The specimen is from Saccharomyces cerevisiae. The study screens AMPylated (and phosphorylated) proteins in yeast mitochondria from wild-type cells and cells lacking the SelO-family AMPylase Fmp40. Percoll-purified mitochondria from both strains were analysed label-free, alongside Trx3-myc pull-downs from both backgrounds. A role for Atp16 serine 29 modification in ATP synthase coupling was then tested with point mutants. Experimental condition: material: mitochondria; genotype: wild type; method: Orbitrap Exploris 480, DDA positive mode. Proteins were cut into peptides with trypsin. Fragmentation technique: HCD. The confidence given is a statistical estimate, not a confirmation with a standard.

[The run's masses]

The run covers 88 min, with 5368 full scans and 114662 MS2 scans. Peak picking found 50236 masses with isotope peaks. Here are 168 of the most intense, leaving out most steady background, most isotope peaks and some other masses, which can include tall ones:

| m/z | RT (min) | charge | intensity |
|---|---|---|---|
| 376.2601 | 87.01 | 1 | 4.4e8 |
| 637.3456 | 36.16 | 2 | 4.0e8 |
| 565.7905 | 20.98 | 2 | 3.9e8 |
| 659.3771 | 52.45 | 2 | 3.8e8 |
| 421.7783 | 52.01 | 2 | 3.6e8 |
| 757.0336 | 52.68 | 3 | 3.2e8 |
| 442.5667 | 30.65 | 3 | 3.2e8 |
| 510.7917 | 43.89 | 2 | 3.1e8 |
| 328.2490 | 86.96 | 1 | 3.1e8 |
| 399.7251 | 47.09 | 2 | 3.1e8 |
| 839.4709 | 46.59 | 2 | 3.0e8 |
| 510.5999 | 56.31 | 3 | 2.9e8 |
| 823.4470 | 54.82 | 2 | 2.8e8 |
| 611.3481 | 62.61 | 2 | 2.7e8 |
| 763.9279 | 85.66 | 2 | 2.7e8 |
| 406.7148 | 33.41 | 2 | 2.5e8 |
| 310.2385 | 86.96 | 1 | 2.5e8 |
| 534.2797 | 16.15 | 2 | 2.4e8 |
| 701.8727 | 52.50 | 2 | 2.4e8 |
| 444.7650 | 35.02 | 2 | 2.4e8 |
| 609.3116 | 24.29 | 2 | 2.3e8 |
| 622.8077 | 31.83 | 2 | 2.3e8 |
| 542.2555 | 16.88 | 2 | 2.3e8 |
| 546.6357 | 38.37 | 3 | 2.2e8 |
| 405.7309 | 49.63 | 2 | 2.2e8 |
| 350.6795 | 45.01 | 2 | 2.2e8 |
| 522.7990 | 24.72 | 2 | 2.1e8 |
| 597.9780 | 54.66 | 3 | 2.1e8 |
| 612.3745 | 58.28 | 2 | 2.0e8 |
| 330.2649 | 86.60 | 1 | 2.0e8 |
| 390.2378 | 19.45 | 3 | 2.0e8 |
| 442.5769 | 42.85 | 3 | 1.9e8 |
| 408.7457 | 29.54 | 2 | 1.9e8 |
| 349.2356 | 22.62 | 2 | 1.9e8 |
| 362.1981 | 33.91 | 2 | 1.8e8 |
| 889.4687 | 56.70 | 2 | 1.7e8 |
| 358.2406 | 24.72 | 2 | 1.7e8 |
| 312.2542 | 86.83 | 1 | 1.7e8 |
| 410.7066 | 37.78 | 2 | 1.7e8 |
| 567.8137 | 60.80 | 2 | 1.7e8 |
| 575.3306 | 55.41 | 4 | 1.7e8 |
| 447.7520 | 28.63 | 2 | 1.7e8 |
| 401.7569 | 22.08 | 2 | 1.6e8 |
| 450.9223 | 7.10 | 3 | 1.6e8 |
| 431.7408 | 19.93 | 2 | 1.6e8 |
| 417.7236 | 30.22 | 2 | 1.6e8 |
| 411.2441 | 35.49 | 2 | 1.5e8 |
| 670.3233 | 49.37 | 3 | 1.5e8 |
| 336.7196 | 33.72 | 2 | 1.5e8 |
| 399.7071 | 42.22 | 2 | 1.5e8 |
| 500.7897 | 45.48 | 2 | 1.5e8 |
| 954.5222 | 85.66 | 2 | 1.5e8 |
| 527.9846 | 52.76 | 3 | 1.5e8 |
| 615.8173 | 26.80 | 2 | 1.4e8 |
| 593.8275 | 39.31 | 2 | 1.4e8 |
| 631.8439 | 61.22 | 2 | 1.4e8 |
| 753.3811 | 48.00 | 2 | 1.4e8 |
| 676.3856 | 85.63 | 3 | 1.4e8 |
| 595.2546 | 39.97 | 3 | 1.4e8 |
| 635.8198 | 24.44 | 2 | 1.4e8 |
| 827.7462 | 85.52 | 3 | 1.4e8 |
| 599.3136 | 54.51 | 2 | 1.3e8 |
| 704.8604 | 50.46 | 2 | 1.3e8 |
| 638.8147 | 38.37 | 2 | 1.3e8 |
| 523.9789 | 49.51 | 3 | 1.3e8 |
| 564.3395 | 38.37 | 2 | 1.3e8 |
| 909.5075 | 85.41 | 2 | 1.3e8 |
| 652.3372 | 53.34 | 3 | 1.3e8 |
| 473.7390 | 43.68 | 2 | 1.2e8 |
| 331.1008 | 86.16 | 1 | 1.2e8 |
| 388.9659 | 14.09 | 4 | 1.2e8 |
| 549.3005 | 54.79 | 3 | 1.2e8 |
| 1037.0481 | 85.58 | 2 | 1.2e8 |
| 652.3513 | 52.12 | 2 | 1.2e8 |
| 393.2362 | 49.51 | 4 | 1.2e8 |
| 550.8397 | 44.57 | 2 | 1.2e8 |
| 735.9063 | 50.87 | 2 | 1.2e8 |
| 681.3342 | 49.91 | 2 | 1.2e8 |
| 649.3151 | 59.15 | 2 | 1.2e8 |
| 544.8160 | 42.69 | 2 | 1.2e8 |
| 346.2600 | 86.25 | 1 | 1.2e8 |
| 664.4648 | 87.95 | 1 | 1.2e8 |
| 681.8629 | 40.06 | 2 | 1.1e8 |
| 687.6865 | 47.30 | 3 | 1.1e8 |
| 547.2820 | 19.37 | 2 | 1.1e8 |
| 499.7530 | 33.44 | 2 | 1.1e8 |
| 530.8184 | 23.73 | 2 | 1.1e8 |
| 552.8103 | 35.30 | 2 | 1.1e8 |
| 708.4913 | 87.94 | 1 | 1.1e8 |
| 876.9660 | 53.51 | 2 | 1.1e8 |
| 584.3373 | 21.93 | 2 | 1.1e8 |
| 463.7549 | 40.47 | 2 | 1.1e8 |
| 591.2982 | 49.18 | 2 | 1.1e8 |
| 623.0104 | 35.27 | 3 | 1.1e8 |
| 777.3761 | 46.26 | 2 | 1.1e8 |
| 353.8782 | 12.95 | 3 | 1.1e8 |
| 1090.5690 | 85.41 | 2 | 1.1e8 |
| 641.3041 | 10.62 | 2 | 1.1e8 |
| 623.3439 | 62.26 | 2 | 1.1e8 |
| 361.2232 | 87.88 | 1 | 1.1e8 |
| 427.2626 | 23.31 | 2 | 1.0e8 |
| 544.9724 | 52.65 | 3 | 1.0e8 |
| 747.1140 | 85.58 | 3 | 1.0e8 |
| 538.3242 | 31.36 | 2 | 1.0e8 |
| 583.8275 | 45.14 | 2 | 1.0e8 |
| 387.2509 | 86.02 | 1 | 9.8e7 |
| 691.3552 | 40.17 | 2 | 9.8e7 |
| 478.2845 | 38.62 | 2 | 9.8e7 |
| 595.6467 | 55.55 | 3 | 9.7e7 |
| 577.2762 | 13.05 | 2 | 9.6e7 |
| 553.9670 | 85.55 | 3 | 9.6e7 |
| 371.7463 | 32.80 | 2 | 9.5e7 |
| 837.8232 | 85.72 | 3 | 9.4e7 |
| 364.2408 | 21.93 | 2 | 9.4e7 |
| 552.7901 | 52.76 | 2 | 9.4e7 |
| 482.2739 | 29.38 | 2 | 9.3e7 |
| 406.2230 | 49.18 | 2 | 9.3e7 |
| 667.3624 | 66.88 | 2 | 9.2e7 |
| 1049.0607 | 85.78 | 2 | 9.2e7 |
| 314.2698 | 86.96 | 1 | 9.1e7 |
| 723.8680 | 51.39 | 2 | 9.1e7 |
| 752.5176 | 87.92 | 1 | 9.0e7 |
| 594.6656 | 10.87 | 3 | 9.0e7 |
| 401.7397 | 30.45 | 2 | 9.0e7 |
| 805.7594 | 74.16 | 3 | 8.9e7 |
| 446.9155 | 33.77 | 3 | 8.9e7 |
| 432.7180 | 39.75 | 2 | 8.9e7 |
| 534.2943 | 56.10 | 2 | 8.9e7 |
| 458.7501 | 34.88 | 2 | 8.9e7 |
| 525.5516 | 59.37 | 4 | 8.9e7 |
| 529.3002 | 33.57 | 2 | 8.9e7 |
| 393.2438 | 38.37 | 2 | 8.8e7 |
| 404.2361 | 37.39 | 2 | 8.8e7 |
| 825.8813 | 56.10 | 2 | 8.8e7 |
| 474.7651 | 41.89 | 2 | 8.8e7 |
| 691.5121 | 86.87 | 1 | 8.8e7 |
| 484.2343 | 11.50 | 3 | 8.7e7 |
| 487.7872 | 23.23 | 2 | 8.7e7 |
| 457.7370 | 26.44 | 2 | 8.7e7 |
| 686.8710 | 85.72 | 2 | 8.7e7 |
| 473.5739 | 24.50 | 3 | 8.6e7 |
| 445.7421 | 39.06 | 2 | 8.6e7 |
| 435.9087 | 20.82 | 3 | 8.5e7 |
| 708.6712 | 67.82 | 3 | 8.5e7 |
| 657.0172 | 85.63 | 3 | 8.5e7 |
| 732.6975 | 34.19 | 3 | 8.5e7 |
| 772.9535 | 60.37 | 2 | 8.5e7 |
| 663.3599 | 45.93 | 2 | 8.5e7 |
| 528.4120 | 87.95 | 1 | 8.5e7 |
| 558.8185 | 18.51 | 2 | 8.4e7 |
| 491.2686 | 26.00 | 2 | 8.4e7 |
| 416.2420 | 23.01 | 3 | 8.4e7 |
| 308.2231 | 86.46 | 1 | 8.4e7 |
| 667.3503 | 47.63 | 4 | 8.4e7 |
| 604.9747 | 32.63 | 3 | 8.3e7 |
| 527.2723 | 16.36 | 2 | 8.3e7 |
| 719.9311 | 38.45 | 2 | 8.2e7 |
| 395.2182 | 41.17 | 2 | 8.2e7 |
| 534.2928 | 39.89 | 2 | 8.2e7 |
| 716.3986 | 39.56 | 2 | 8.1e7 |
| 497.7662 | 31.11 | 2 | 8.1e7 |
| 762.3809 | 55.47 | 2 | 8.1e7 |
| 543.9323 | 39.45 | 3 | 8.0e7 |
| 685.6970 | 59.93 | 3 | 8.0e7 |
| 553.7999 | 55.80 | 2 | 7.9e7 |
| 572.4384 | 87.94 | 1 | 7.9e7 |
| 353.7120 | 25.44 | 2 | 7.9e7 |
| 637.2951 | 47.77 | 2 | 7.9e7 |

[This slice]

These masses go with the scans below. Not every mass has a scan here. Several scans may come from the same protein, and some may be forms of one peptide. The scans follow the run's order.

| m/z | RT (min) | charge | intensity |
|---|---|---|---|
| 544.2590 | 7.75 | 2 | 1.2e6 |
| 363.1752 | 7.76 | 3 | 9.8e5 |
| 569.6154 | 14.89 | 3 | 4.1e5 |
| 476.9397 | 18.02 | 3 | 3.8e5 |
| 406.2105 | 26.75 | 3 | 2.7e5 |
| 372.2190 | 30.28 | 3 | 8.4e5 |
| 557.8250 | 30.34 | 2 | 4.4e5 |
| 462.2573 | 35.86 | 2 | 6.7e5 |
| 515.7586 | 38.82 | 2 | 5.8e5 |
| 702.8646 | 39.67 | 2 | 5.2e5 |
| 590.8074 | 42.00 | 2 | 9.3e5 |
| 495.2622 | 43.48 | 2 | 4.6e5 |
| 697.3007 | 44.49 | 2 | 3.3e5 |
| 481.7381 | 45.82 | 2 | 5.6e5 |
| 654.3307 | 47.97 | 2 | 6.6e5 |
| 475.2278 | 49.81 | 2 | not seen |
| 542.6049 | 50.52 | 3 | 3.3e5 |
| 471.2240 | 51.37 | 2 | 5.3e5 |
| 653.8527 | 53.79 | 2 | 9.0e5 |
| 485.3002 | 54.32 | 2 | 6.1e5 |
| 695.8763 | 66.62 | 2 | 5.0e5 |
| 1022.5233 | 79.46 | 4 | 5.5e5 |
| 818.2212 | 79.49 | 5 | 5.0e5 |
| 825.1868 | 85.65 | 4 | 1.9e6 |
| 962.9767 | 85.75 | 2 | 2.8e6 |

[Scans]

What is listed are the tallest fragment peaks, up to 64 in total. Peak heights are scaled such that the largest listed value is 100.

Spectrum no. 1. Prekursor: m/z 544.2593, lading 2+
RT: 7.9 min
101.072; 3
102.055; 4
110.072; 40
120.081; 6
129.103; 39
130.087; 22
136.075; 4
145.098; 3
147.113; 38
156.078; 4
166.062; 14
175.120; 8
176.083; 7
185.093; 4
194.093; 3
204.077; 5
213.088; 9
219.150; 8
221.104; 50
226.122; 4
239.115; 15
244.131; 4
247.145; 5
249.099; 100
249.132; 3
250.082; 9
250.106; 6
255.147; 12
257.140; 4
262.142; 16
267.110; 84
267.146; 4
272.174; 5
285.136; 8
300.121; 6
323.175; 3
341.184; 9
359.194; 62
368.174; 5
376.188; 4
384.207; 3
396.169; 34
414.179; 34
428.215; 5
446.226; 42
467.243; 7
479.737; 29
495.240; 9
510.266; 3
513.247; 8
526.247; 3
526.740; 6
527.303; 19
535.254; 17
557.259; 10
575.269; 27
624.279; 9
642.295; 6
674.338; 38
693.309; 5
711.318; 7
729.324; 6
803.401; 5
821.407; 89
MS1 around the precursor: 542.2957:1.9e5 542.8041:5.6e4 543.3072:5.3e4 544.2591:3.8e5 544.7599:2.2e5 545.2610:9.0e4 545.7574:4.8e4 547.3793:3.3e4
Hits:
* EHFVESPDK - very strong
From: Probable 2-methylcitrate dehydratase (PDH1, Q12428)
Peak assignments:
b2-H2O: 249.10
y7: 821.41
b2: 267.11
y3: 359.19
y4: 446.23
Imm-H: 110.07
y1-H2O: 129.10
y6: 674.34
y1: 147.11
b3-H2O: 396.17
b3: 414.18
y8 2+: 479.74
y5: 575.27
y1-NH3: 130.09
precursor-H2O 2+: 535.25
y2: 262.14
a2: 239.12
y5-H2O: 557.26
y3-H2O: 341.18
b4-H2O: 495.24
internal PD: 213.09
b5-H2O: 624.28
internal FV-CO: 219.15
b4: 513.25
internal HF: 285.14
b6-H2O: 711.32
internal SPD: 300.12
b5: 642.30
b6: 729.32
Imm-F: 120.08
y4-H2O: 428.22
internal FV: 247.15
y7-H2O: 803.40
internal SP: 185.09
internal HF-CO: 257.14
internal FVE: 376.19
a1: 102.06
y2-H2O: 244.13
internal HFV: 384.21

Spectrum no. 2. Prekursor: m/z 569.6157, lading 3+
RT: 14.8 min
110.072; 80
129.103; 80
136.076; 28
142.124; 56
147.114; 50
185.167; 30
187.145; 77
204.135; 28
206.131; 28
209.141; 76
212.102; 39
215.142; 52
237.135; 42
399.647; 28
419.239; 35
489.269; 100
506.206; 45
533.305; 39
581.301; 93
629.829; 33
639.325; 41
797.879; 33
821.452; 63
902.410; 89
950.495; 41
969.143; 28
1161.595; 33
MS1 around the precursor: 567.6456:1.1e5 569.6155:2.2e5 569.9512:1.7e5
Hits:
* ITSEDPNEGFKPSTGK - strong
From: Acetyl-CoA carboxylase, mitochondrial (HFA1, P32874)
Peak assignments:
y5: 489.27
y11 2+: 581.30
y1-H2O: 129.10
a2: 187.15
y8: 821.45
b2: 215.14
y1: 147.11
y9: 950.50
y11: 1161.60
y2: 204.14

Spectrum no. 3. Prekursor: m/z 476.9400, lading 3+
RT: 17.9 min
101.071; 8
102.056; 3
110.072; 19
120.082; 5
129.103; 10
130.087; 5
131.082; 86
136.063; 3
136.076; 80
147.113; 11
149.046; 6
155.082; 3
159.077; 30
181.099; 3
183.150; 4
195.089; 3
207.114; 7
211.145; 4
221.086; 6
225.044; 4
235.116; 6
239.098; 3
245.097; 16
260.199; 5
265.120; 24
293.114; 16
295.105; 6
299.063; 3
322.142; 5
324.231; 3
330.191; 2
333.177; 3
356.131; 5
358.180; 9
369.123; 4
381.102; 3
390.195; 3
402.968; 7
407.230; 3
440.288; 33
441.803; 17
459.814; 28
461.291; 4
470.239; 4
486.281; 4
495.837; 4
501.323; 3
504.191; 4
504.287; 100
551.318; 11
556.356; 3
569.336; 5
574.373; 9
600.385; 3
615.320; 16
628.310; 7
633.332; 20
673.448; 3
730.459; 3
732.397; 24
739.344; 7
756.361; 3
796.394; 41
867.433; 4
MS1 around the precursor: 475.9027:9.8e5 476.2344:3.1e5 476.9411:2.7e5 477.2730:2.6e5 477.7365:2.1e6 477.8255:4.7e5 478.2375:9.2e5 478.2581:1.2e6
Hits:
* HPLLLVQSAHGEK - strong
From: Ribonuclease Z (TRZ1, P36159)
Peak assignments:
b12-NH3 2+: 633.33
Imm-H: 110.07
y1: 147.11
y1-H2O: 129.10
b5: 574.37
Imm-Q: 101.07
y7-NH3: 739.34
y6: 628.31
b2: 235.12
y1-NH3: 130.09
y4: 470.24
b4: 461.29
y7: 756.36
b6: 673.45
b5-H2O: 556.36
Imm-E: 102.06
y3: 333.18
b3-H2O: 330.19
Probably co-isolated: SAYEPM(+15.99)IK (2+, m/z 477.74): b2 159.08, y2 260.20, b3 322.14, y3 407.23, y4 504.29, y6 796.39, y7 867.43

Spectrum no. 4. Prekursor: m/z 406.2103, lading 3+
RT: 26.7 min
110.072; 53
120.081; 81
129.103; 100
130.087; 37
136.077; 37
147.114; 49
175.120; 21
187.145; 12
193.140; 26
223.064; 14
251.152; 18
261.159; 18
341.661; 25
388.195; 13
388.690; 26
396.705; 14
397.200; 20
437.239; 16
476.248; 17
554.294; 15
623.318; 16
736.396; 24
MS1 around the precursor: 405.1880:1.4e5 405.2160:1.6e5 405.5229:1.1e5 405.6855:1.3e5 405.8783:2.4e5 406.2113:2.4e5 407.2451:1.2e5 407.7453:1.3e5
Hits:
* DNIHIFSQNK at M+1 - very strong
From: Ribonuclease Z (TRZ1, P36159)
Peak assignments:
y1-H2O: 129.10
Imm-F: 120.08
Imm-H: 110.07
y1: 147.11
y1-NH3: 130.09
y6: 736.40
y2: 261.16
internal IH: 251.15
y4: 476.25
y7 2+: 437.24
y5: 623.32

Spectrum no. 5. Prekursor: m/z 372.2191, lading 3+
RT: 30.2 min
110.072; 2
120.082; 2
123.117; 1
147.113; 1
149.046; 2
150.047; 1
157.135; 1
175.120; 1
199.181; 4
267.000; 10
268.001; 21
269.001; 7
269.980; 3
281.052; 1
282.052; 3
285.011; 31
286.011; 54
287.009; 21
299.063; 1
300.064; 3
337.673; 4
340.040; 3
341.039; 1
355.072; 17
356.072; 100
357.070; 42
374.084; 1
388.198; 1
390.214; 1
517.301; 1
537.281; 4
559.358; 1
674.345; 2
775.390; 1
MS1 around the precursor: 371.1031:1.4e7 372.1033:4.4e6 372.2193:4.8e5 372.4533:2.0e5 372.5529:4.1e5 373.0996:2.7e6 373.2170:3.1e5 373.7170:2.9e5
Hits:
* LILTHFSQR - strong
From: Ribonuclease Z (TRZ1, P36159)
Peak assignments:
y4: 537.28
a2: 199.18
y5 2+: 337.67
Imm-F: 120.08
Imm-H: 110.07
y5: 674.35
y6 2+: 388.20
y6: 775.39
y3: 390.21
y1: 175.12

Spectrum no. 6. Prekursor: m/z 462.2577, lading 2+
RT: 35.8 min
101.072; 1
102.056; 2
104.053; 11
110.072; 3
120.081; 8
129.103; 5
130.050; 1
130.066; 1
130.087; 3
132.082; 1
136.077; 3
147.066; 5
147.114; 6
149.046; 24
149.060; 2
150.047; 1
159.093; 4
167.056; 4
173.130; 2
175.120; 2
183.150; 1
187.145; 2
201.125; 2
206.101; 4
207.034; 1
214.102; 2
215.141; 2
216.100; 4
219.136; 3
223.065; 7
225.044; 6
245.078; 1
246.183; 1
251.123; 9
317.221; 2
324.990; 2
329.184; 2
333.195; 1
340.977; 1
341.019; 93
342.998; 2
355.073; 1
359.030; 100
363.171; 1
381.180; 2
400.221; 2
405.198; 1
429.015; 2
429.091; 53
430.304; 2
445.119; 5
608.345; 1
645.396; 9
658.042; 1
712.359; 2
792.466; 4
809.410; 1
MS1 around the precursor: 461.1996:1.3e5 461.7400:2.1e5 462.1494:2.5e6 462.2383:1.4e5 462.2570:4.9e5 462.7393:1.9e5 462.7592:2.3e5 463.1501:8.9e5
Hits:
* MFSQLAVK - strong
From: Ribonuclease Z (TRZ1, P36159)
Peak assignments:
Imm-M: 104.05
y6: 645.40
a2: 251.12
Imm-F: 120.08
y1: 147.11
y1-H2O: 129.10
y7: 792.47
y1-NH3: 130.09
y4: 430.30
y3: 317.22
y2: 246.18
Imm-Q: 101.07

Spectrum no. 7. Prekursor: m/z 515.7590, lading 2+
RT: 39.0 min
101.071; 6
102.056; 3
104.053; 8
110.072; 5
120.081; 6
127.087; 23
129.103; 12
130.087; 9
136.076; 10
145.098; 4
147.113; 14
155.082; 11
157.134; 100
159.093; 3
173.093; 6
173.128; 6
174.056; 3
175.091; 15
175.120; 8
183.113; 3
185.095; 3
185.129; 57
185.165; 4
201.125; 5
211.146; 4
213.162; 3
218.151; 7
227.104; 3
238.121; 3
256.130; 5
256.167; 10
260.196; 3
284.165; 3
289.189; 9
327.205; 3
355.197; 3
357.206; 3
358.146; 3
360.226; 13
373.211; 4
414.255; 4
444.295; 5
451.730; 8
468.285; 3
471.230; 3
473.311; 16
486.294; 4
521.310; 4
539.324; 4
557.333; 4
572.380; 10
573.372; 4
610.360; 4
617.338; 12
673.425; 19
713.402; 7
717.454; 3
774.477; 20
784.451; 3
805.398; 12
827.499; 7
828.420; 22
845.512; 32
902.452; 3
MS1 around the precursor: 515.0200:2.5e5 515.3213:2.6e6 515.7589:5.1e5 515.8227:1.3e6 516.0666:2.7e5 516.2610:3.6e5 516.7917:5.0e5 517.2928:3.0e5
Hits:
* GAPGMPEMLK - moderate
From: Dihydroxy-acid dehydratase, mitochondrial (ILV3, P39522), if the peptide is right
Peak assignments:
y1: 147.11
y1-H2O: 129.10
y5: 617.34
y7: 805.40
y1-NH3: 130.09
y8 2+: 451.73
Imm-M: 104.05
a2: 101.07
Imm-E: 102.06
y8: 902.45
y2: 260.20

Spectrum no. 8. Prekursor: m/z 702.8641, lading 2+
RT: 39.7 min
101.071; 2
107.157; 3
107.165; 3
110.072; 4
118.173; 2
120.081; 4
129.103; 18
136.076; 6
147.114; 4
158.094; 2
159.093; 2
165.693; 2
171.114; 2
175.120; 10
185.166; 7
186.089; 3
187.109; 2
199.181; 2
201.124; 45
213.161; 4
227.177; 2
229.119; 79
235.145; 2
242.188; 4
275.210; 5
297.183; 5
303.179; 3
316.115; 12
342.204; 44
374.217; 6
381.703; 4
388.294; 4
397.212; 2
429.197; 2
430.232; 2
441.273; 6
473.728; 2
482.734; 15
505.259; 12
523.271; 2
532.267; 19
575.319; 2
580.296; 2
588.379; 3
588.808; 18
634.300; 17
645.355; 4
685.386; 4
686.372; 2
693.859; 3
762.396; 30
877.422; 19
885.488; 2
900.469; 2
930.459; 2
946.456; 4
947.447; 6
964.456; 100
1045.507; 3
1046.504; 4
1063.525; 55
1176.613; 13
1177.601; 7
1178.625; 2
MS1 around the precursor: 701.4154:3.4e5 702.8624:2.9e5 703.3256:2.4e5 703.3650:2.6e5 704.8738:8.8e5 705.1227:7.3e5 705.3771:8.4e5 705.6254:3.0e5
Hits:
* DLLVSDKEMAQR - very strong
From: Dihydroxy-acid dehydratase, mitochondrial (ILV3, P39522)
Peak assignments:
y8: 964.46
b2: 229.12
y9: 1063.53
a2: 201.12
b3: 342.20
y6: 762.40
y9 2+: 532.27
y7: 877.42
y10 2+: 588.81
y5: 634.30
y8 2+: 482.73
y10: 1176.61
y4: 505.26
y1: 175.12
internal LV-CO: 185.17
b4: 441.27
y3: 374.22
y11 2+: 645.36
y6 2+: 381.70
internal LV: 213.16
y9-NH3: 1046.50
precursor-H2O 2+: 693.86
y9-H2O: 1045.51
y2: 303.18
internal LL: 227.18
internal VS: 187.11
b8: 900.47
y1-NH3: 158.09
internal LL-CO: 199.18
y8-H2O 2+: 473.73
y10-NH3 2+: 580.30
internal VSDK: 430.23
Imm-Q: 101.07

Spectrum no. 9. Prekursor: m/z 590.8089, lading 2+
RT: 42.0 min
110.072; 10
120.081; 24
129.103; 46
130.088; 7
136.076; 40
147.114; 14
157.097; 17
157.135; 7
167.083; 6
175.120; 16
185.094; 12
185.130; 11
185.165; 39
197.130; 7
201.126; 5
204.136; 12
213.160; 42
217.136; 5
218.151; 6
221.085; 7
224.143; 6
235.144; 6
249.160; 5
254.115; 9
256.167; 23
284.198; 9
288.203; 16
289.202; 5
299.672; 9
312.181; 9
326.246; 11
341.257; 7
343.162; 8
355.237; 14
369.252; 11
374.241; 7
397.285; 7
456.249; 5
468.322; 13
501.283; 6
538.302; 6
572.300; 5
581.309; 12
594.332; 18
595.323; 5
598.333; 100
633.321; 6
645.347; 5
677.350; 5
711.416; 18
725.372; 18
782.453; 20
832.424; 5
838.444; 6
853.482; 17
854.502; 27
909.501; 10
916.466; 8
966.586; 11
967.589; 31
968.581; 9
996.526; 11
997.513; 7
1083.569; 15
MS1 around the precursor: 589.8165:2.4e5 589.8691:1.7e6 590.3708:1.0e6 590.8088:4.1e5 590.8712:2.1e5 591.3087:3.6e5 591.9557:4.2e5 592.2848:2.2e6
Hits:
* PSSALMGYGLGK - very strong
From: Dihydroxy-acid dehydratase, mitochondrial (ILV3, P39522)
Peak assignments:
y1-H2O: 129.10
Imm-Y: 136.08
y7: 725.37
y6: 594.33
a2: 157.10
y11: 1083.57
y1: 147.11
b2: 185.09
y2: 204.14
y10: 996.53
y9: 909.50
b3-H2O: 254.12
b4: 343.16
y1-NH3: 130.09
y4: 374.24
y8: 838.44
b2-H2O: 167.08
b5: 456.25

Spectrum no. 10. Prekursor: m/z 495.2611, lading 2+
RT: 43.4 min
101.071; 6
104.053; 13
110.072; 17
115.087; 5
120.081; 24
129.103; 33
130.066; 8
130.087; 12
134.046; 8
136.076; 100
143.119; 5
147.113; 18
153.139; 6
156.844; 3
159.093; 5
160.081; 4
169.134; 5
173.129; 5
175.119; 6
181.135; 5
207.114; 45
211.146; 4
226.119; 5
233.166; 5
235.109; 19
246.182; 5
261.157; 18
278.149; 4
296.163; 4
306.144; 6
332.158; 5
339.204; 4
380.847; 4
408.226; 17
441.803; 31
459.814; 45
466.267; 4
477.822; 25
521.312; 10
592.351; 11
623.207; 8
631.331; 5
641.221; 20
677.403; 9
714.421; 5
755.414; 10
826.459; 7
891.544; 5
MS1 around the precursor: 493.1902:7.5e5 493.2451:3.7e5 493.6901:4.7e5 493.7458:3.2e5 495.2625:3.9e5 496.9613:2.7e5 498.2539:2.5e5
Hits:
* YAYAIFNK - very strong
From: Cardiolipin-specific deacylase 1, mitochondrial (CLD1, P53264)
Peak assignments:
Imm-Y: 136.08
a2: 207.11
y1-H2O: 129.10
Imm-F: 120.08
b2: 235.11
y1: 147.11
y2: 261.16
y3: 408.23
y1-NH3: 130.09
y5: 592.35
y6: 755.41
y4: 521.31
y7: 826.46
internal AYA: 306.14

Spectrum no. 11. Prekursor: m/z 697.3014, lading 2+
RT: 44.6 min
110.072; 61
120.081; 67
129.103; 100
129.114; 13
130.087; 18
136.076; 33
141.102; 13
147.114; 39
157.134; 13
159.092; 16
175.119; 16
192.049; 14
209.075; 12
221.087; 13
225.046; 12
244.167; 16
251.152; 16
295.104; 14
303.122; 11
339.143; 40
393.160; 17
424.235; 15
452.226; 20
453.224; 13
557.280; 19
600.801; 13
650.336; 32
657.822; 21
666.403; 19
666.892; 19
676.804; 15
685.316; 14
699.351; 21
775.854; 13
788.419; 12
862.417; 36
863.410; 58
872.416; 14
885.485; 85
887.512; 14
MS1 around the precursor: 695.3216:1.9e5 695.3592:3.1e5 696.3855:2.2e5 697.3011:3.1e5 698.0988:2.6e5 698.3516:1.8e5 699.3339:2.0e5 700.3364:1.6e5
Hits: not identified

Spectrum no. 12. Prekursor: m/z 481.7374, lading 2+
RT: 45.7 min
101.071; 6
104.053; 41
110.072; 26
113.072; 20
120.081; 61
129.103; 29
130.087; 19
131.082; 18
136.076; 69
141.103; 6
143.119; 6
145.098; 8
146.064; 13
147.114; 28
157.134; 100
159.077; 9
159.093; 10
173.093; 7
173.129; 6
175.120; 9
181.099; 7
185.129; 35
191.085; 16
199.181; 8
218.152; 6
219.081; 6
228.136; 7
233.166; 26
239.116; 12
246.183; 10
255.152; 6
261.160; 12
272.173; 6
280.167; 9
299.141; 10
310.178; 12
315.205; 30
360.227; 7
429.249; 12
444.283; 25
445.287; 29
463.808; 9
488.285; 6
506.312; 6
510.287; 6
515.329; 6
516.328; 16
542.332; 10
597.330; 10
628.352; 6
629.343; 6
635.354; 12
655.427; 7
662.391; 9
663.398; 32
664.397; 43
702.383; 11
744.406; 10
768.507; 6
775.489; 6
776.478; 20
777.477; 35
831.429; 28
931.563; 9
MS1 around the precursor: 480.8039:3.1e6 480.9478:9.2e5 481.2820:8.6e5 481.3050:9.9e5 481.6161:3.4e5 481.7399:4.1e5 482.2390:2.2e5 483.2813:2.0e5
Hits:
* MSFSSLYK - very strong
From: Cytochrome b-c1 complex subunit 9, mitochondrial (QCR9, P22289)
Peak assignments:
Imm-Y: 136.08
Imm-F: 120.08
Imm-M: 104.05
y1-H2O: 129.10
y7: 831.43
y1: 147.11
y1-NH3: 130.09
a2: 191.09
y2: 310.18
y5: 597.33
b2: 219.08
Probably co-isolated: GTLTHYLILNPAK (3+, m/z 480.95): b2 159.08, y2 218.15, y3 315.21, y4 429.25, y5 542.33, y7 768.51, y8 931.56

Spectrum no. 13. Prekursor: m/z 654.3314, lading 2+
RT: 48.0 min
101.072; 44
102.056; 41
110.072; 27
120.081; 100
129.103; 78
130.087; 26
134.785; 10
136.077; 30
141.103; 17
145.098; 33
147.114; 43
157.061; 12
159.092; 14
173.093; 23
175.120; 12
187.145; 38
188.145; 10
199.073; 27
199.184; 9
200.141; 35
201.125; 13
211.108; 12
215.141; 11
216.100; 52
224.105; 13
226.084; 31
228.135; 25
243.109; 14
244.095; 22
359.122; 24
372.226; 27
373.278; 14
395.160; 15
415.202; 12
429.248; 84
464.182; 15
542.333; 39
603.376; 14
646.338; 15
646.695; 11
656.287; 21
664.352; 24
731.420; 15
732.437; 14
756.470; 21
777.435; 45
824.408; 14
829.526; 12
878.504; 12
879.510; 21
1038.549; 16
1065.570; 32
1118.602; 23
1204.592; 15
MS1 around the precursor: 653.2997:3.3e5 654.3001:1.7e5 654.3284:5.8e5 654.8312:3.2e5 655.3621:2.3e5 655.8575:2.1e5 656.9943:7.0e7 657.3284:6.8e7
Hits:
* NEDAFQTELLK - very strong
From: Cardiolipin-specific deacylase 1, mitochondrial (CLD1, P53264)
Peak assignments:
Imm-F: 120.08
y1-H2O: 129.10
a2: 216.10
Imm-Q: 101.07
y1: 147.11
Imm-E: 102.06
b2-H2O: 226.08
y1-NH3: 130.09
b3: 359.12
b2: 244.10
y5: 603.38
y7: 878.50

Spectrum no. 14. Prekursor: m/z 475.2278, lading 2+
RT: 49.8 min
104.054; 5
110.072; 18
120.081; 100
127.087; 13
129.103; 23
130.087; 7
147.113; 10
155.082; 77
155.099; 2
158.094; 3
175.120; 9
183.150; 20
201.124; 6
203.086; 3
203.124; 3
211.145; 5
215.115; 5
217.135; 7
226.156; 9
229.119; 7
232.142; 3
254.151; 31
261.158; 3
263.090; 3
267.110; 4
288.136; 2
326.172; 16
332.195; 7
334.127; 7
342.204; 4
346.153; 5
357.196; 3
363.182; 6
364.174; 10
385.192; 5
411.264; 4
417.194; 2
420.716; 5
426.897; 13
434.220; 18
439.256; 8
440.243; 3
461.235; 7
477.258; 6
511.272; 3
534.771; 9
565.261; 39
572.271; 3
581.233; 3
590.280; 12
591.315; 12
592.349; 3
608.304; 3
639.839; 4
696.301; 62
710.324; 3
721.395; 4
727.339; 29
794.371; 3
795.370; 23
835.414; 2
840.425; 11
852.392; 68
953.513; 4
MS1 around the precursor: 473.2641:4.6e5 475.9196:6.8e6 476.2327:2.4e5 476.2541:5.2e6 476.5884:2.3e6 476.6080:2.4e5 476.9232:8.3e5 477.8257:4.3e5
Hits:
* PGVMMAMGR - very strong
From: Dihydroxy-acid dehydratase, mitochondrial (ILV3, P39522)
Peak assignments:
b2: 155.08
y8: 852.39
y6: 696.30
y5: 565.26
b3: 254.15
y7: 795.37
y4: 434.22
a2: 127.09
y1: 175.12
a3: 226.16
internal MMA: 334.13
y3: 363.18
y3-NH3: 346.15
b4: 385.19
y2-NH3: 215.12
Imm-M: 104.05
internal MA: 203.09
y1-NH3: 158.09
a4: 357.20
y2: 232.14
internal MM: 263.09
y4-NH3: 417.19
internal GVM: 288.14

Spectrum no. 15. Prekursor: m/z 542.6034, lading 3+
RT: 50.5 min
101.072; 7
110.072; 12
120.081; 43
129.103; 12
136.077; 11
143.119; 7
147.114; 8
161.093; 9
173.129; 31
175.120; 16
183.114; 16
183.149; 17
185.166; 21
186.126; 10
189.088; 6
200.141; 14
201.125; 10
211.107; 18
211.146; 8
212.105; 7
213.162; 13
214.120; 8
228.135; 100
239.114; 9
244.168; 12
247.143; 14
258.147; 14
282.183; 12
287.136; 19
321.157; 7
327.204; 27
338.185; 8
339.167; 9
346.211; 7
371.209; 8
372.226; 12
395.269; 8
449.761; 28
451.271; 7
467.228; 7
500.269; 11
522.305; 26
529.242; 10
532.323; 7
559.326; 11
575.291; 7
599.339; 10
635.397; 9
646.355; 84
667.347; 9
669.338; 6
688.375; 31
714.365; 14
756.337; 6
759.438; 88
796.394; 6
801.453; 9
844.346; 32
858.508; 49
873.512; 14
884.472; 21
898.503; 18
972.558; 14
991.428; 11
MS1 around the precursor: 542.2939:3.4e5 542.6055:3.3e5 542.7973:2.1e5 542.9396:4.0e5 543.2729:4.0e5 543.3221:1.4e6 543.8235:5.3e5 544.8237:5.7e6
Hits:
* RVDNEDDFIALYR - very strong
From: Acetyl-CoA carboxylase, mitochondrial (HFA1, P32874)
Peak assignments:
Imm-F: 120.08
b7: 844.35
y4: 522.31
y1: 175.12
b8: 991.43
Imm-Y: 136.08
y5: 635.40
b3: 371.21
y2: 338.19
y2-NH3: 321.16
y3: 451.27
b4-H2O: 467.23

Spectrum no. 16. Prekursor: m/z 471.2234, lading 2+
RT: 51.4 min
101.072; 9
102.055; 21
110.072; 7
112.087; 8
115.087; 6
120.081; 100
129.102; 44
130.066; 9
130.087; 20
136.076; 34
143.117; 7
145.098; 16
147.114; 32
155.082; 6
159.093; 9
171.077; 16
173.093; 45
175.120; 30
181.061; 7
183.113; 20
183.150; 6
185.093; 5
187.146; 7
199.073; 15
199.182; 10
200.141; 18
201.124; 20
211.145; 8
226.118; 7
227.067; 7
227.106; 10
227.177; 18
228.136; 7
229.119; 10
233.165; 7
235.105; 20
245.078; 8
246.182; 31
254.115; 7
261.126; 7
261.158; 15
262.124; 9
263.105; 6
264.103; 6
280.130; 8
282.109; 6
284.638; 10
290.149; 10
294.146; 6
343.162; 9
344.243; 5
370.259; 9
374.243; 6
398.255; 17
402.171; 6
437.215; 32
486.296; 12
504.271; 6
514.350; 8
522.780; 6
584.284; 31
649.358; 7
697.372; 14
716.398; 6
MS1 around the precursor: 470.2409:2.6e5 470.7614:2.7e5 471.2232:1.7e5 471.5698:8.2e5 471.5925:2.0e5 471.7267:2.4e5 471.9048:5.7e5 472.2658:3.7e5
Hits:
* EDLFFDR - very strong
From: Acetyl-CoA carboxylase, mitochondrial (HFA1, P32874)
Peak assignments:
Imm-F: 120.08
y3: 437.22
y4: 584.28
y1: 175.12
a1: 102.06
y5: 697.37
y2: 290.15
b2: 245.08
Imm-R-NH3: 112.09
b2-H2O: 227.07

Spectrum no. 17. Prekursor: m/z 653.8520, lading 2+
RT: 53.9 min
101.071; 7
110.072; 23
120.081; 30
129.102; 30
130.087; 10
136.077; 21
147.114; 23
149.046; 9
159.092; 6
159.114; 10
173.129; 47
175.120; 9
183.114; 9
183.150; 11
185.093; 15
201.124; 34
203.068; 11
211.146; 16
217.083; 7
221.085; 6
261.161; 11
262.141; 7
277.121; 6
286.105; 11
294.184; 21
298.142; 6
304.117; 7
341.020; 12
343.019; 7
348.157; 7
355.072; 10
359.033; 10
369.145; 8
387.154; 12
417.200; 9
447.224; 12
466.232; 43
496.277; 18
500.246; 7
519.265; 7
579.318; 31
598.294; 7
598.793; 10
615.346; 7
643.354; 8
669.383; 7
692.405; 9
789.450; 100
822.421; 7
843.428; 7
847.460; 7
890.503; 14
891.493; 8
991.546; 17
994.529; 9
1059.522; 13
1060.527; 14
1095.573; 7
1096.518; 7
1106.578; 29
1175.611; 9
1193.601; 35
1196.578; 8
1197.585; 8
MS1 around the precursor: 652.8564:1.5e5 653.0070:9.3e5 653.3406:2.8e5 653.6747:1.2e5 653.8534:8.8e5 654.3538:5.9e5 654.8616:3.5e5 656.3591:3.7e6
Hits:
* ISDTTPLIGDFK - very strong
From: Dihydroxy-acid dehydratase, mitochondrial (ILV3, P39522)
Peak assignments:
y7: 789.45
a2: 173.13
y4: 466.23
y11: 1193.60
b2: 201.12
y5: 579.32
Imm-F: 120.08
y1-H2O: 129.10
y10: 1106.58
y1: 147.11
y2: 294.18
y9 2+: 496.28
y9: 991.55
internal PL: 211.15
y8: 890.50
internal SDT-H2O: 286.11
internal PL-CO: 183.15
internal SD: 203.07
y1-NH3: 130.09
b4: 417.20
b2-H2O: 183.11
y6: 692.41
y11-H2O: 1175.61
internal DT: 217.08
internal SDT: 304.12
b3-H2O: 298.14

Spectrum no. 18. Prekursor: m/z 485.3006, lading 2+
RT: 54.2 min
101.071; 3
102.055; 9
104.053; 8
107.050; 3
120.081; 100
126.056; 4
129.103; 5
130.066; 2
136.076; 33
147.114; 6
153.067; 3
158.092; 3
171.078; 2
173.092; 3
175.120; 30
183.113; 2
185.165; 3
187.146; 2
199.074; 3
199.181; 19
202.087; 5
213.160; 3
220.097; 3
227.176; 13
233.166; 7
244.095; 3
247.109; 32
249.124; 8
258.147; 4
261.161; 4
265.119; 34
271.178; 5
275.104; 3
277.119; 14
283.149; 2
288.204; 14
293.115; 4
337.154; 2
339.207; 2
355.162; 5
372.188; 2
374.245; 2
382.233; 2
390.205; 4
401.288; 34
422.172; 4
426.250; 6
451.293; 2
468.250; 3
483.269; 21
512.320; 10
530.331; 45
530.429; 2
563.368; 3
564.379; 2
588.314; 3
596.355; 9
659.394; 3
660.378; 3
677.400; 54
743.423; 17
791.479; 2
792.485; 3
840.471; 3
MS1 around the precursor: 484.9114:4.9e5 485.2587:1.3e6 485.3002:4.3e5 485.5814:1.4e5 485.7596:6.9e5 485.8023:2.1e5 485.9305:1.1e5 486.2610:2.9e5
Hits:
* ILFIGPPGR - very strong
From: Acetyl-CoA carboxylase, mitochondrial (HFA1, P32874)
Peak assignments:
Imm-F: 120.08
y1: 175.12
y5: 483.27
a2: 199.18
y7: 743.42
b2: 227.18
y6: 596.36
y4: 426.25
y1-NH3: 158.09
b3: 374.25

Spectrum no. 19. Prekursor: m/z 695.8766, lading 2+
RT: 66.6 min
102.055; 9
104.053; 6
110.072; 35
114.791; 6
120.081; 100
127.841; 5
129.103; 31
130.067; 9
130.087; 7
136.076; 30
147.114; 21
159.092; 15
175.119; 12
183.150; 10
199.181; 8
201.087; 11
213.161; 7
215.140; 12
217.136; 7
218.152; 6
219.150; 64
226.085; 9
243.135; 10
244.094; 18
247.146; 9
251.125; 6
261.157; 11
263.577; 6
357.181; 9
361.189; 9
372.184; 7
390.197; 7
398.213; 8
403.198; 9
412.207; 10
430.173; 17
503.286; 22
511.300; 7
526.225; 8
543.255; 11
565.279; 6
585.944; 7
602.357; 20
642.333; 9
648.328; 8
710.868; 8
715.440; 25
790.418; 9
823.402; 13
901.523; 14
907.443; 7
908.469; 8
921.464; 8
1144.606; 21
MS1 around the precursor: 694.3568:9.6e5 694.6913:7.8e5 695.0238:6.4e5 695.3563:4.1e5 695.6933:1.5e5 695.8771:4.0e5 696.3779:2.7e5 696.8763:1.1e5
Hits:
* FVNEWLVLENK - very strong
From: Ribonuclease Z (TRZ1, P36159)
Peak assignments:
Imm-F: 120.08
a2: 219.15
y1-H2O: 129.10
y6: 715.44
y4: 503.29
y9: 1144.61
y1: 147.11
y5: 602.36
internal NE: 244.09
internal NEW: 430.17
Imm-W: 159.09
y7: 901.52
internal LE-CO: 215.14
y2: 261.16
internal NEWL: 543.26
internal LE: 243.14
internal NE-H2O: 226.09
b2: 247.15
Imm-E: 102.06
internal LEN: 357.18
b3: 361.19
internal LV: 213.16
y3: 390.20
y1-NH3: 130.09

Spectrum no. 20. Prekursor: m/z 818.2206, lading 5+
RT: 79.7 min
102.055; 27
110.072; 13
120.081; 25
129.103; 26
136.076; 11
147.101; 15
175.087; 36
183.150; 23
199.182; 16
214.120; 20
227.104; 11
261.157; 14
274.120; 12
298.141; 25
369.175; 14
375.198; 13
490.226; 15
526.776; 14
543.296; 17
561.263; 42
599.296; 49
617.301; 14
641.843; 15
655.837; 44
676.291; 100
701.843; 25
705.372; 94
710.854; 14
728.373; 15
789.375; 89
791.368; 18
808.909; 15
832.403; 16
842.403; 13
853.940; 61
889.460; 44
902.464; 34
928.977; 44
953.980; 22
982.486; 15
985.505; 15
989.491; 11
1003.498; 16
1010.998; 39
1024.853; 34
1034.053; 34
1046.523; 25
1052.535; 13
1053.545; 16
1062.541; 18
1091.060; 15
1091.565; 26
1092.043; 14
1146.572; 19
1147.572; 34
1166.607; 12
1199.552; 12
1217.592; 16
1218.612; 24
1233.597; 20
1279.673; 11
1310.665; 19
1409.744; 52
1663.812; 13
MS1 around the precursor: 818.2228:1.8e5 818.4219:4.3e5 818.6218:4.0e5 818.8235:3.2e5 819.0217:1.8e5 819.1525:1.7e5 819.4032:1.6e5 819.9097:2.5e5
Hits:
* FSGGSHGFLIGHIVPEAAEGGPIGLVRDGDEIIIDADNNK - strong
From: Dihydroxy-acid dehydratase, mitochondrial (ILV3, P39522)
Peak assignments:
y6: 676.29
b14 2+: 705.37
y7: 789.38
b17 2+: 853.94
b14: 1409.74
b12 2+: 599.30
y17 2+: 928.98
b18 2+: 889.46
b13 2+: 655.84
y5: 561.26
b21 2+: 1011.00
b31 3+: 1024.85
y19 2+: 1034.05
y8: 902.46
Imm-E: 102.06
y1-H2O: 129.10
y21 2+ isotope: 1091.57
internal PEA: 298.14
Imm-F: 120.08
b19 2+: 953.98
b13: 1310.67
y22-H2O 2+: 1146.57
y20 2+: 1062.54
b10: 1003.50
y20-H2O 2+: 1053.55
b20 2+: 982.49
y21 2+: 1091.06
y4: 490.23
y18 2+: 985.51
y2: 261.16
internal PEAA: 369.18
Imm-H: 110.07
y3: 375.20
b3-H2O: 274.12
internal PE: 227.10

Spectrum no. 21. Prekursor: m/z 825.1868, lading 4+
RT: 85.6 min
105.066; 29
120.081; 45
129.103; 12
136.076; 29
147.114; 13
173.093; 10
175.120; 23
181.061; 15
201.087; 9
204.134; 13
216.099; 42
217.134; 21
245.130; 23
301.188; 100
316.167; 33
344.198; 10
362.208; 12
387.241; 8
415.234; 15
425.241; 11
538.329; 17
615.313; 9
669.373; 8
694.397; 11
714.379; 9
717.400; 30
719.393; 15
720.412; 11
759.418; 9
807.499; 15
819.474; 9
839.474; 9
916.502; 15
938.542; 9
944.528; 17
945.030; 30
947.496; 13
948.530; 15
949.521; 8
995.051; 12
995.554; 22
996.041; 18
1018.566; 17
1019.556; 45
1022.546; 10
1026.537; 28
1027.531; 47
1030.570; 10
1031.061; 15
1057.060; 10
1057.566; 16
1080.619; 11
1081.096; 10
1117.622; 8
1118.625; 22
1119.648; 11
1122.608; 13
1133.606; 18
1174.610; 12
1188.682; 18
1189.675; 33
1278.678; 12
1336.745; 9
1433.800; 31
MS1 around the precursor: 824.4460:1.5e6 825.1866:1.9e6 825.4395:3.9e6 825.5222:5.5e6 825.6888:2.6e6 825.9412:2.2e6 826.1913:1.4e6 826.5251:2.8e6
Hits:
* EAFEN(+0.98)AITYVVATGGSTNAVLHLVAVAHSAGVK - weak
* EAFENAITYVVATGGSTN(+0.98)AVLHLVAVAHSAGVK - very weak
The peaks do not settle the modification site.
From: Dihydroxy-acid dehydratase, mitochondrial (ILV3, P39522), if the peptide is right
Peak assignments, taking the likeliest candidate:
Imm-F: 120.08
y20 2+ isotope: 945.03
Imm-Y: 136.08
y21 2+ isotope: 995.55
y12: 1188.68
y20 2+: 944.53
y1: 147.11
y21 2+: 995.05
y1-H2O: 129.10
y23 3+: 720.41
a2: 173.09
y22 2+: 1030.57
y10: 938.54
b2: 201.09
y9: 839.47
y7: 669.37

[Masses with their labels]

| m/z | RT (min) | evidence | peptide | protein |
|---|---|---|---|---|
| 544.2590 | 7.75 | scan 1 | EHFVESPDK | PDH1 |
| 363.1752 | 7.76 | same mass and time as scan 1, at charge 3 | EHFVESPDK | PDH1 |
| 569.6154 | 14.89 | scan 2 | ITSEDPNEGFKPSTGK | HFA1 |
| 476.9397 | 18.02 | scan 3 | HPLLLVQSAHGEK | TRZ1 |
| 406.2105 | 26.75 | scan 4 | DNIHIFSQNK at M+1 | TRZ1 |
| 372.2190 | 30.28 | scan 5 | LILTHFSQR | TRZ1 |
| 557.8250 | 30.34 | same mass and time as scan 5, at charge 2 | LILTHFSQR | TRZ1 |
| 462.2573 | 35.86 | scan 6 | MFSQLAVK | TRZ1 |
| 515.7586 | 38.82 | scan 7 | GAPGMPEMLK (uncertain) | ILV3, if the peptide is right |
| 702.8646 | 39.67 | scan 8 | DLLVSDKEMAQR | ILV3 |
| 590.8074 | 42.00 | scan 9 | PSSALMGYGLGK | ILV3 |
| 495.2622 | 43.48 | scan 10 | YAYAIFNK | CLD1 |
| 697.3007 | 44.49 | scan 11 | unassigned | - |
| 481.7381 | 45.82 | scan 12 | MSFSSLYK | QCR9 |
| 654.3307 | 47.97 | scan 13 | NEDAFQTELLK | CLD1 |
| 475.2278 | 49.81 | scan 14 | PGVMMAMGR | ILV3 |
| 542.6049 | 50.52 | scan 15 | RVDNEDDFIALYR | HFA1 |
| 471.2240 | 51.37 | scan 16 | EDLFFDR | HFA1 |
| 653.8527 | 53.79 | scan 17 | ISDTTPLIGDFK | ILV3 |
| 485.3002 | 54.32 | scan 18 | ILFIGPPGR | HFA1 |
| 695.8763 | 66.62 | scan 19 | FVNEWLVLENK | TRZ1 |
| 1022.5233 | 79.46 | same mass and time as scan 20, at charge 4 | FSGGSHGFLIGHIVPEAAEGGPIGLVRDGDEIIIDADNNK | ILV3 |
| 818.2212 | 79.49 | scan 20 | FSGGSHGFLIGHIVPEAAEGGPIGLVRDGDEIIIDADNNK | ILV3 |
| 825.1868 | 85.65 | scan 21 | EAFEN(+0.98)AITYVVATGGSTNAVLHLVAVAHSAGVK (uncertain) | ILV3, if the peptide is right |
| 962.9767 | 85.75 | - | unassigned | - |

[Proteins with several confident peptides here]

- Scans 2, 15, 16 and 18: 4 peptides of Acetyl-CoA carboxylase, mitochondrial (HFA1, P32874). These scans cover residues 246-254, 340-352, 527-542 and 1645-1651 of its 2273 residues.
- Scans 3, 4, 5, 6 and 19: 5 peptides of Ribonuclease Z (TRZ1, P36159). These scans cover residues 16-28, 389-398, 520-527, 579-589 and 755-763 of its 838 residues.
- Scans 8, 9, 14, 17 and 20: 5 peptides of Dihydroxy-acid dehydratase, mitochondrial (ILV3, P39522). These scans cover residues 148-156, 323-334, 478-489, 499-538 and 540-551 of its 585 residues. Scans 7 and 21 may belong here too.
- Scans 10 and 13: 2 peptides of Cardiolipin-specific deacylase 1, mitochondrial (CLD1, P53264). These scans cover residues 85-95 and 335-342 of its 445 residues.